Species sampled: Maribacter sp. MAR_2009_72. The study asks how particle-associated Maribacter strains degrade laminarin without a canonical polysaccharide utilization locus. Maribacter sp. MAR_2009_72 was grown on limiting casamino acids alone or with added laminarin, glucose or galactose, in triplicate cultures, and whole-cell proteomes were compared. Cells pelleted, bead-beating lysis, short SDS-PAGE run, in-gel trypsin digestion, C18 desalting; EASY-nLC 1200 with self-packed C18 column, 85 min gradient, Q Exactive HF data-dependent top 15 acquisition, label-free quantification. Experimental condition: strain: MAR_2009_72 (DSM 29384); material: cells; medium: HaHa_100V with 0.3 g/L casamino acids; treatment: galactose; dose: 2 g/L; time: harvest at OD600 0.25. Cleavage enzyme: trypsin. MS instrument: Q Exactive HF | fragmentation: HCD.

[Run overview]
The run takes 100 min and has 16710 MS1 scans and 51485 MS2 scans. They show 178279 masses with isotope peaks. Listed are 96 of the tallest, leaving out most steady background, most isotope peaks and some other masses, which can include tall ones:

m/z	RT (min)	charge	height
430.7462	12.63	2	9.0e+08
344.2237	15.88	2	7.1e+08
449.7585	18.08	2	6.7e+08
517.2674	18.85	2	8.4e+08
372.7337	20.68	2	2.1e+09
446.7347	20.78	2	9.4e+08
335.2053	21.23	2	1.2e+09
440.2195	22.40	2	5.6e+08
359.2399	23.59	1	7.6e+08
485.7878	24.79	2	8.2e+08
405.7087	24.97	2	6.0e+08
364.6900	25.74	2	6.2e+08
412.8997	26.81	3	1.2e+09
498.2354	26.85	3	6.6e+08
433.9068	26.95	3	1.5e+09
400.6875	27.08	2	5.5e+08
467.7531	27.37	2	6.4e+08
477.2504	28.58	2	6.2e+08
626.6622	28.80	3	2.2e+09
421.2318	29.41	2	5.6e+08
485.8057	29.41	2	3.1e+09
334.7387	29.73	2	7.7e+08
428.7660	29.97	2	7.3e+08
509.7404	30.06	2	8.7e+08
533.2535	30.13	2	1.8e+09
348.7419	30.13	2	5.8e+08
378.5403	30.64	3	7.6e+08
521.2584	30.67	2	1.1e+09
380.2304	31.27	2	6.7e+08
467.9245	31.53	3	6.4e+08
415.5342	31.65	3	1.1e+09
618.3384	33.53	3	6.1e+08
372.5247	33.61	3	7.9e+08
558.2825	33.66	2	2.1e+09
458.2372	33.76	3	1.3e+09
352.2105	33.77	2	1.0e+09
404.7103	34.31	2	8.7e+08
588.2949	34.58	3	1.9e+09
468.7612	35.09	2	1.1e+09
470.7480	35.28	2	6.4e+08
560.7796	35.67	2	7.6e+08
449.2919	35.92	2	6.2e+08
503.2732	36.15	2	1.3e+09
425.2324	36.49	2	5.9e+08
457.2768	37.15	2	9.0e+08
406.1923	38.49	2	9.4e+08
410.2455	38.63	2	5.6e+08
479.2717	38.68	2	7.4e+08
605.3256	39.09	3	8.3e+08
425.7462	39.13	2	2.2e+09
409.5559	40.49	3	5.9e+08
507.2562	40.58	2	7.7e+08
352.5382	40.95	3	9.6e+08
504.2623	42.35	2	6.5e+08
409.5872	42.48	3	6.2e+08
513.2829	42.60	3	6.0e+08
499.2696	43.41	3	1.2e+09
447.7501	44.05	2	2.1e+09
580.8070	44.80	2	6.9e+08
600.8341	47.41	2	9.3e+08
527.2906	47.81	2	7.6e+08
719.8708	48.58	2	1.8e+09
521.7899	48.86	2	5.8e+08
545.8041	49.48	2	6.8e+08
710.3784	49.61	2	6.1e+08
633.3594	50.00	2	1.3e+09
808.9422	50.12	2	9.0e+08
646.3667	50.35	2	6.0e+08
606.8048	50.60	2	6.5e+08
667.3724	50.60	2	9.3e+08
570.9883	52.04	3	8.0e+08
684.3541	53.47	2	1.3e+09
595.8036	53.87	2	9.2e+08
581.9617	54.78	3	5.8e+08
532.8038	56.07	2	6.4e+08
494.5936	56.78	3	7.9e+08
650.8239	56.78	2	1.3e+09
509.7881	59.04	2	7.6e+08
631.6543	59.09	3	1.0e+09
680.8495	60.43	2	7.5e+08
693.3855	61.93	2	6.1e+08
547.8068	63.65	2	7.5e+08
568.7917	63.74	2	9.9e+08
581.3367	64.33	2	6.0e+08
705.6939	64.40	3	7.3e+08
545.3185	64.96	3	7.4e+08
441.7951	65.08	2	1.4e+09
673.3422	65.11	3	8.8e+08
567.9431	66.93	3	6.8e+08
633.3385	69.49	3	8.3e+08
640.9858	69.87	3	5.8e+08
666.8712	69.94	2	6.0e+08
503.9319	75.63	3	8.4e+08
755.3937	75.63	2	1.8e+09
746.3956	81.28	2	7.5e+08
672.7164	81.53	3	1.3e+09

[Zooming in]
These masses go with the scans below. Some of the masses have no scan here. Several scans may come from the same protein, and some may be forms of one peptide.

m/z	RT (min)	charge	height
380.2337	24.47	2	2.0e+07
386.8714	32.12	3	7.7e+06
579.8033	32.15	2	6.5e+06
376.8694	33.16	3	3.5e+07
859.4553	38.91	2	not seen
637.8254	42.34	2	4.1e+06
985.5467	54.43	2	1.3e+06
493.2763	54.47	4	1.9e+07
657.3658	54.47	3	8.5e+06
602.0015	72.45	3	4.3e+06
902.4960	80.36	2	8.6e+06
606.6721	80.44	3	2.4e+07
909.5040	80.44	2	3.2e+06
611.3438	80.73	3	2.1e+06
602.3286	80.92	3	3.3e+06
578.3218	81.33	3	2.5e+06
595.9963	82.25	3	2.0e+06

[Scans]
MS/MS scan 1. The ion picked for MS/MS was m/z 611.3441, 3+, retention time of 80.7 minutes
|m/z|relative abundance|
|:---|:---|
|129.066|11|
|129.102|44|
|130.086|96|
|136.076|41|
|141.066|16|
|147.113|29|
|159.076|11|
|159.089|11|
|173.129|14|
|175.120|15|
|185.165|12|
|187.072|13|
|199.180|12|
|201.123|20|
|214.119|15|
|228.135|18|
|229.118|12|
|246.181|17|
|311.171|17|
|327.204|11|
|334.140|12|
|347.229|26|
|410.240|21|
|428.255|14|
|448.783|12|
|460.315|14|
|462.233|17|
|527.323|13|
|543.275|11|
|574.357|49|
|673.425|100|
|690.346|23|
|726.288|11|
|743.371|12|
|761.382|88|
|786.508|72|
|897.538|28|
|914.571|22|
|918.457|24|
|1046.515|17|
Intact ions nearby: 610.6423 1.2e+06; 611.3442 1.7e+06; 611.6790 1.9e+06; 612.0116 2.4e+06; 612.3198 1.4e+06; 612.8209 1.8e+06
Fragment annotation: nothing assigned
Match: no peptide assigned

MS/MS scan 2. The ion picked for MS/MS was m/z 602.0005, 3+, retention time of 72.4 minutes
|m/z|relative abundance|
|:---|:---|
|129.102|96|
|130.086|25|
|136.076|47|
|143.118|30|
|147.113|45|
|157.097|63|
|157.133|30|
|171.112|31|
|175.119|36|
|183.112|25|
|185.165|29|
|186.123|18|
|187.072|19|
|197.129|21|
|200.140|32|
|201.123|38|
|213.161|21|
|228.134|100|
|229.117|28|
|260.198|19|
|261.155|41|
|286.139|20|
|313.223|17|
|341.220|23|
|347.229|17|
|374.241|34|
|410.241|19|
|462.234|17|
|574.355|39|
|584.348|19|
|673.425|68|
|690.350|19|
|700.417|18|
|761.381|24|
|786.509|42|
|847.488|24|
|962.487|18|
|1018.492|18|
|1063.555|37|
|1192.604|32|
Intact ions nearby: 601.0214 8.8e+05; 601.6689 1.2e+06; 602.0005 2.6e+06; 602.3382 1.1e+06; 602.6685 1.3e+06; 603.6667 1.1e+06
Fragment annotation: 147.113 y1, 347.229 y3, 574.355 y5, 673.425 y6, 786.509 y7, 187.072 b2, 690.350 b6, 761.381 b7, 1018.492 b9, 129.102 y1-H2O, 130.086 y1-NH3, 410.241 b4-H2O, 341.220 int(QLV), 462.234 int(KDFA)
Match: ADLKDFAEQLVNLTVK (confidence 99%)

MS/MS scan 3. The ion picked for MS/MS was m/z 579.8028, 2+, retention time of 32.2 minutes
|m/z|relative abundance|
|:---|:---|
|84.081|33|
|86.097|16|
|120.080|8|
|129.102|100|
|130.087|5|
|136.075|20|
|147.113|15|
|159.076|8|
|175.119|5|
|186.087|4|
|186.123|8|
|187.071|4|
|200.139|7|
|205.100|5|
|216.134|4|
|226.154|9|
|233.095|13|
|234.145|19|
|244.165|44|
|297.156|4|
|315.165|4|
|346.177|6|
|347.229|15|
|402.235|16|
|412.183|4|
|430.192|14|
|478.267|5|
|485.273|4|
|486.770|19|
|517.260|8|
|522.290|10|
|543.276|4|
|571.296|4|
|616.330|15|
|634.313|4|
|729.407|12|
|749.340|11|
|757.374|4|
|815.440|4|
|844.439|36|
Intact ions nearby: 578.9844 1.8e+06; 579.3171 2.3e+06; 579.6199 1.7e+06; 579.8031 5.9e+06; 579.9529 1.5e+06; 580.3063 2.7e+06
Fragment annotation: 147.113 y1, 244.165 y2, 402.235 y4, 517.260 y5, 616.330 y6, 729.407 y7, 844.439 y8, 486.770 y9^2, 522.290 y10^2, 187.071 b2, 315.165 b3, 430.192 b4, 543.276 b5, 757.374 b7, 129.102 y1-H2O, 130.087 y1-NH3, 226.154 y2-H2O, 297.156 b3-H2O, 412.183 b4-H2O, 159.076 a2, 200.139 int(AK), 84.081 Imm-K-NH3, 86.097 Imm-L/I
Match: DAKDIVDSAPK (confidence 99%)

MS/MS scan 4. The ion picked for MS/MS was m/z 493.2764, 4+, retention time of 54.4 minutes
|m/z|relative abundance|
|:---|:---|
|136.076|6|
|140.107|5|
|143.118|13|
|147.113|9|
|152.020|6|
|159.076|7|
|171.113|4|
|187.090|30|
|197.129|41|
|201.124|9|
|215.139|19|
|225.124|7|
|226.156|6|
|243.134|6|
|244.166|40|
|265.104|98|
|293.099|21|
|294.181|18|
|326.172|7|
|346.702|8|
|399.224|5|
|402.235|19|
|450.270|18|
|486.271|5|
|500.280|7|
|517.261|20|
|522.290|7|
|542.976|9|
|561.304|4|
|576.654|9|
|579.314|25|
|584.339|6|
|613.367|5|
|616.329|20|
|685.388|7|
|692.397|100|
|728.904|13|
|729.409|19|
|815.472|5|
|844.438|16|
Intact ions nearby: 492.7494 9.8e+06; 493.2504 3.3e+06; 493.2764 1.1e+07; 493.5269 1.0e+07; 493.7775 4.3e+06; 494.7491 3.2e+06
Against scan 3, the neutral mass is about 811.49 Da heavier. Shared peaks include that scan's y1, y2, y4, y5, y6, y7, y8 and y10^2.
Fragment annotation: 147.113 y1, 244.166 y2, 402.235 y4, 517.261 y5, 616.329 y6, 729.409 y7, 844.438 y8, 522.290 y10^2, 728.904 y14^2, 486.271 y14^3, 542.976 y16^3, 576.654 y17^3, 243.134 b2, 226.156 y2-H2O, 225.124 b2-H2O, 326.172 b3-H2O, 215.139 a2
Match: ELTGLGLKDAKDIVDSAPK (confidence 99%)

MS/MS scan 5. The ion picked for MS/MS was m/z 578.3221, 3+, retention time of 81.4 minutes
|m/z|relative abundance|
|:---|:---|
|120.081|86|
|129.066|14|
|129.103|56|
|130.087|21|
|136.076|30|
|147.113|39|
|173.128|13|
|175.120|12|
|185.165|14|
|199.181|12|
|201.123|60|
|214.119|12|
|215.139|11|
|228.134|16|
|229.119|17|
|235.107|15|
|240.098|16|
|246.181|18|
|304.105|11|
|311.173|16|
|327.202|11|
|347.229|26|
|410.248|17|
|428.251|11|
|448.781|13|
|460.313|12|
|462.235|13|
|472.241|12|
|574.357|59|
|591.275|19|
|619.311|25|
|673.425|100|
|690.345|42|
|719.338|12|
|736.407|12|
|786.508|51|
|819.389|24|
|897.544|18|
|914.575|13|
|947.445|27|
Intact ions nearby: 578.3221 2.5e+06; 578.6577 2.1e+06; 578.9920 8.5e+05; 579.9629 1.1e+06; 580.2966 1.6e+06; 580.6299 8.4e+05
Compared with scan 2, the neutral mass is about 71.04 Da lighter. The peaks in common include that scan's y1, y3, y5, y6 and y7. Moved by the same mass: scan 2's b6 to 619.311 (b5 here), b7 to 690.345 (b6 here), b9 to 947.445 (b8 here).
Fragment annotation: 147.113 y1, 246.181 y2, 347.229 y3, 460.313 y4, 574.357 y5, 673.425 y6, 786.508 y7, 914.575 y8, 229.119 b2, 472.241 b4, 619.311 b5, 690.345 b6, 819.389 b7, 947.445 b8, 129.103 y1-H2O, 130.087 y1-NH3, 897.544 y8-NH3, 448.781 y8-H2O^2, 201.123 a2, 214.119 int(VN), 215.139 int(LT), 228.134 int(NL), 327.202 int(LVN), 428.251 int(VNLT), 462.235 int(KDFA), 120.081 Imm-F
Match: DLKDFAEQLVNLTVK (confidence 99%)

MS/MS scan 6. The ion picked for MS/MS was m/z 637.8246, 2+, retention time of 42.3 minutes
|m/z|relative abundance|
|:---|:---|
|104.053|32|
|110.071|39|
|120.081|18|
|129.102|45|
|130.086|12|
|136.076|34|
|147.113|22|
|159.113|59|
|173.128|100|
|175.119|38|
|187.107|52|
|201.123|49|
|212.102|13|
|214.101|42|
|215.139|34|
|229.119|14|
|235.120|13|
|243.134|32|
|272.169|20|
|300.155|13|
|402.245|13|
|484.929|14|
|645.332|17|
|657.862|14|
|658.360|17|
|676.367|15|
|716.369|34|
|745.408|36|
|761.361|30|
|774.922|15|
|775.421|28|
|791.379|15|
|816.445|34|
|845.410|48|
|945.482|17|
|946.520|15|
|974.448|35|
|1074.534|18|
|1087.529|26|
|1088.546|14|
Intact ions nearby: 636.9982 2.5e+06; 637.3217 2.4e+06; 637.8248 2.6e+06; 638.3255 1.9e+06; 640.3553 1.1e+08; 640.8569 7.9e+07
Fragment annotation: 147.113 y1, 745.408 y7, 816.445 y8, 945.482 y9, 1074.534 y10, 201.123 b2, 129.102 y1-H2O, 130.086 y1-NH3, 173.128 a2, 300.155 int(AEV)
Match: SLEEAGAEVELK (confidence 90%)

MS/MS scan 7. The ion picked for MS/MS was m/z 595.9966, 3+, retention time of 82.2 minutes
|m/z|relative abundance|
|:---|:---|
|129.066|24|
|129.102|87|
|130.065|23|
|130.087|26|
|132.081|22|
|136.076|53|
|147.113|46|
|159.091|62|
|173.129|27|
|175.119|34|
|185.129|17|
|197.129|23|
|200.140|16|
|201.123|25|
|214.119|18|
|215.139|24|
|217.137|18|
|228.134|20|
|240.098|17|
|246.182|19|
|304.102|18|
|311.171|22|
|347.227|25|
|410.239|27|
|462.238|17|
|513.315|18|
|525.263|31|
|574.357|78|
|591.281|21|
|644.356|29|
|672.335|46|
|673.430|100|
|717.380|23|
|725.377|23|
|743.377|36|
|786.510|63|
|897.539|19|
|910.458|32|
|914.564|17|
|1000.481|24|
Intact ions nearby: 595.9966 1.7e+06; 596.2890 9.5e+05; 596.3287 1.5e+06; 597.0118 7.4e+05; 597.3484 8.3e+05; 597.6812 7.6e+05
Against scan 2, this peptide measures about 18.01 Da lighter. Recurring here: that scan's y1, y3, y5, y6 and y7. Shifted by that mass: that scan's b6 to 672.335, b7 to 743.377, b9 to 1000.481.
Fragment annotation: 147.113 y1, 246.182 y2, 347.227 y3, 574.357 y5, 673.430 y6, 786.510 y7, 914.564 y8, 410.239 b4, 525.263 b5, 672.335 b6, 743.377 b7, 1000.481 b9, 129.102 y1-H2O, 130.087 y1-NH3, 897.539 y8-NH3, 173.129 int(TV-CO), 197.129 int(LT-H2O), 200.140 int(NL-CO), 201.123 int(TV), 214.119 int(VN), 215.139 int(LT), 228.134 int(NL), 462.238 int(KDFA)
Match: AD(-18.01)LKDFAEQLVNLTVK (confidence 55%); else ADLKD(-18.01)FAEQLVNLTVK (confidence 35%); else other (confidence 10%)
Positional isomers that this scan does not fully resolve.

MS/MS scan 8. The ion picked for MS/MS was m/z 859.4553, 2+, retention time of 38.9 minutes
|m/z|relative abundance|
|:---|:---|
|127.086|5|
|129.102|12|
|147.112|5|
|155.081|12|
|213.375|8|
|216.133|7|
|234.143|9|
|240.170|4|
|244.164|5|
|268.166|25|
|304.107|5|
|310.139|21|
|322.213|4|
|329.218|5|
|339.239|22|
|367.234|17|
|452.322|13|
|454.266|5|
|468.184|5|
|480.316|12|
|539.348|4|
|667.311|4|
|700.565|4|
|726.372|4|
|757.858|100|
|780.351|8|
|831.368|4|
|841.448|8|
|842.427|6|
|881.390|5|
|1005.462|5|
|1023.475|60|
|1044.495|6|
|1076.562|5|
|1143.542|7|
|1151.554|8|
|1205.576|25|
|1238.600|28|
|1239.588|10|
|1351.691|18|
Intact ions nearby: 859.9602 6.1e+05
Fragment annotation: 147.112 y1, 234.143 y2, 667.311 y6, 1023.475 y10, 1151.554 y11, 1238.600 y12, 1351.691 y13, 155.081 b2, 268.166 b3, 367.234 b4, 480.316 b5, 129.102 y1-H2O, 216.133 y2-H2O, 1005.462 y10-H2O, 127.086 a2, 240.170 a3, 339.239 a4, 452.322 a5, 329.218 int(ISK)
Match: GPLVISKPSTAFGNDSK (confidence 90%)

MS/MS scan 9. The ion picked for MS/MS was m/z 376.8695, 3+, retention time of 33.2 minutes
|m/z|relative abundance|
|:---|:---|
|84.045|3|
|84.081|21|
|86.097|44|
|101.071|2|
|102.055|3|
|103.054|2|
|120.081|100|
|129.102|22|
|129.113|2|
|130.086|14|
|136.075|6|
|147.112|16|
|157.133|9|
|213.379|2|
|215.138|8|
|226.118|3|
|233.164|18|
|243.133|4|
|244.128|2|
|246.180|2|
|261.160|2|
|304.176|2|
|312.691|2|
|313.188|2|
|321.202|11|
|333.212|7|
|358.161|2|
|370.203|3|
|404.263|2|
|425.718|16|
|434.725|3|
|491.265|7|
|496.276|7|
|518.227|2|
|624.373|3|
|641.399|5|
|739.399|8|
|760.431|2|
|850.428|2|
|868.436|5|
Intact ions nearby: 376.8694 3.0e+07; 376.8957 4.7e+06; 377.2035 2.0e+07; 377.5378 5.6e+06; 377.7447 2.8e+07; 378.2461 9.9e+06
Fragment annotation: 147.112 y1, 246.180 y2, 333.212 y3, 496.276 y4, 624.373 y5, 312.691 y5^2, 739.399 y6, 370.203 y6^2, 868.436 y7, 434.725 y7^2, 491.265 y8^2, 261.160 b2, 129.102 y1-H2O, 130.086 y1-NH3, 304.176 y5-NH3^2, 850.428 y7-H2O, 425.718 y7-H2O^2, 233.164 a2, 215.138 int(LE-CO), 243.133 int(LE), 244.128 int(DK), 358.161 int(LED), 84.045 Imm-E-H2O, 84.081 Imm-K-NH3, 86.097 Imm-L/I, 102.055 Imm-E, 120.081 Imm-F, 136.075 Imm-Y
Match: FLEDKYSVK (confidence 99%)

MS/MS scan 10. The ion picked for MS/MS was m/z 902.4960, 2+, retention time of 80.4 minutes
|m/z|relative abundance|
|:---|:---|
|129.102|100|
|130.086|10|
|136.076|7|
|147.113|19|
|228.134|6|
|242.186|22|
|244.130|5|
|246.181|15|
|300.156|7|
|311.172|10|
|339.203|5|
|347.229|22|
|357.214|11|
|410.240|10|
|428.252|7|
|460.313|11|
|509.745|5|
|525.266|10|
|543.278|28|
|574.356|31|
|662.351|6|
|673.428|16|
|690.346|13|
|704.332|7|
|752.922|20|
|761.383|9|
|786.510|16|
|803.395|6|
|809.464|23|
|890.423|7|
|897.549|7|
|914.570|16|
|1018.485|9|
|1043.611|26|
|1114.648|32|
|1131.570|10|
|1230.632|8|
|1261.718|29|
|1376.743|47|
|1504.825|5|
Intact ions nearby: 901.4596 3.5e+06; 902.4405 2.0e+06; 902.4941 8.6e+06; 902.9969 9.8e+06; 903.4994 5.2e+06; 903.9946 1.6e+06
The same neutral mass as scan 2, in a different charge state, but 8 min later. Shared peaks include scan 2's b6, b7, b9, y1, y3, y5, y6 and y7.
Fragment annotation: 147.113 y1, 246.181 y2, 347.229 y3, 460.313 y4, 574.356 y5, 673.428 y6, 786.510 y7, 914.570 y8, 1043.611 y9, 1114.648 y10, 1261.718 y11, 1376.743 y12, 1504.825 y13, 752.922 y13^2, 809.464 y14^2, 300.156 b3, 428.252 b4, 543.278 b5, 690.346 b6, 761.383 b7, 890.423 b8, 1018.485 b9, 509.745 b9^2, 1131.570 b10, 1230.632 b11, 129.102 y1-H2O, 130.086 y1-NH3, 897.549 y8-NH3, 410.240 b4-H2O, 525.266 b5-H2O, 662.351 a6, 228.134 int(NL), 242.186 int(LK), 244.130 int(KD), 357.214 int(DLK)
Match: ADLKDFAEQLVNLTVK (confidence 99%)

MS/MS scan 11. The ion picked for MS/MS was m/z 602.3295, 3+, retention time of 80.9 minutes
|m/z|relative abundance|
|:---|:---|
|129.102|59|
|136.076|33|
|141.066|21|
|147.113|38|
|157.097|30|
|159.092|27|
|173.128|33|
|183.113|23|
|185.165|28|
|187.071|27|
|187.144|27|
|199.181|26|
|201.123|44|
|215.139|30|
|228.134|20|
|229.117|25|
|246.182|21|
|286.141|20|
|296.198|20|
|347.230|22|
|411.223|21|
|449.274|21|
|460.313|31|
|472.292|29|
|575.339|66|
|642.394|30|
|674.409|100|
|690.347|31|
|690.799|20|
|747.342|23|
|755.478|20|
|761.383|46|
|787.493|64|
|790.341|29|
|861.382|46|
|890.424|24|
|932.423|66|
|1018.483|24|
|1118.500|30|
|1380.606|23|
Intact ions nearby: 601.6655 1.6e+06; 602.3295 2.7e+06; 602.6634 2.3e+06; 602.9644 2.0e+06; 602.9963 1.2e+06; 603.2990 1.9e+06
Against scan 2, the neutral mass is about 0.99 Da heavier. Recurring here: that scan's b2, b6, b7, b9, y1 and y3. Moved by the same mass: that scan's y5 to 575.339, y6 to 674.409, y7 to 787.493.
Fragment annotation: 147.113 y1, 246.182 y2, 347.230 y3, 460.313 y4, 575.339 y5, 674.409 y6, 787.493 y7, 187.071 b2, 690.347 b6, 761.383 b7, 890.424 b8, 1018.483 b9, 129.102 y1-H2O, 449.274 y8-H2O^2, 411.223 b4-NH3, 173.128 int(TV-CO), 183.113 int(TV-H2O), 187.144 int(LT-CO), 201.123 int(TV), 215.139 int(LT), 229.117 int(DL)
Match: ADLKDFAEQLVN(+0.98)LTVK (confidence 99%)

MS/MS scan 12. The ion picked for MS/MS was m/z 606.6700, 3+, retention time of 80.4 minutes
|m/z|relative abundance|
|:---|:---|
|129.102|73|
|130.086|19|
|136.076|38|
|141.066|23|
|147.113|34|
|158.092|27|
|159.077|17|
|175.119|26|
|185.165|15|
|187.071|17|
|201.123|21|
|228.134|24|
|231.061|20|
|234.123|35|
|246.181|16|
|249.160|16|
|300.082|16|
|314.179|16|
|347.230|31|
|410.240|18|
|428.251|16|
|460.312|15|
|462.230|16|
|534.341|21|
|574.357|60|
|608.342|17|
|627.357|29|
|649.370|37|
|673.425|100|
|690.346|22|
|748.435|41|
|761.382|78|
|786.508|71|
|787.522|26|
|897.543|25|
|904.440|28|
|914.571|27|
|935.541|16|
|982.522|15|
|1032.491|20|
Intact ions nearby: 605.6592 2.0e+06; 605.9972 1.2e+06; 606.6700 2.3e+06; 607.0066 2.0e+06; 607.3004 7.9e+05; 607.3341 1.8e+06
Against scan 2, this peptide measures about 14.01 Da heavier. The peaks in common include scan 2's b2, b6, b7, y1, y3, y5, y6 and y7. Moved by the same mass: scan 2's b9 to 1032.491.
Fragment annotation: 147.113 y1, 246.181 y2, 347.230 y3, 460.312 y4, 574.357 y5, 673.425 y6, 786.508 y7, 914.571 y8, 187.071 b2, 428.251 b4, 690.346 b6, 761.382 b7, 904.440 b8, 1032.491 b9, 129.102 y1-H2O, 130.086 y1-NH3, 897.543 y8-NH3, 410.240 b4-H2O, 159.077 a2, 201.123 int(TV), 228.134 int(NL)
Match: ADLKDFAE(+14.02)QLVNLTVK (confidence 90%)

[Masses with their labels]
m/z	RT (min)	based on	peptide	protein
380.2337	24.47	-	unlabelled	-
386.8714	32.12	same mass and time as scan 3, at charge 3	DAKDIVDSAPK	rplL
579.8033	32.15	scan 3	DAKDIVDSAPK	rplL
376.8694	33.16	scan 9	FLEDKYSVK	-
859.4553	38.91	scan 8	GPLVISKPSTAFGNDSK	-
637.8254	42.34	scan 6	SLEEAGAEVELK	rplL
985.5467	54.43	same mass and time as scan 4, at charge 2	ELTGLGLKDAKDIVDSAPK	rplL
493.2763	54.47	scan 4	ELTGLGLKDAKDIVDSAPK	rplL
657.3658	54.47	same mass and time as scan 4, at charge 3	ELTGLGLKDAKDIVDSAPK	rplL
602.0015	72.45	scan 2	ADLKDFAEQLVNLTVK	rplL
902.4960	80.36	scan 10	ADLKDFAEQLVNLTVK	rplL
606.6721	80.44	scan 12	ADLKDFAE(+14.02)QLVNLTVK	rplL
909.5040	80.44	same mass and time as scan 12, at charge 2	ADLKDFAE(+14.02)QLVNLTVK	rplL
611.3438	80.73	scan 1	unlabelled	-
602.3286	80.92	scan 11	ADLKDFAEQLVN(+0.98)LTVK	rplL
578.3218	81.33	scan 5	DLKDFAEQLVNLTVK	rplL
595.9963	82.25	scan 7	AD(-18.01)LKDFAEQLVNLTVK (site uncertain)	rplL

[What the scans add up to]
- Scans 2, 3, 4, 5, 6, 7, 10, 11 and 12: 5 peptides of Large ribosomal subunit protein bL12 (rplL, A0A1H4J7L6, Maribacter dokdonensis). These scans cover residues 2-17, 79-97 and 114-125 of its 125 residues.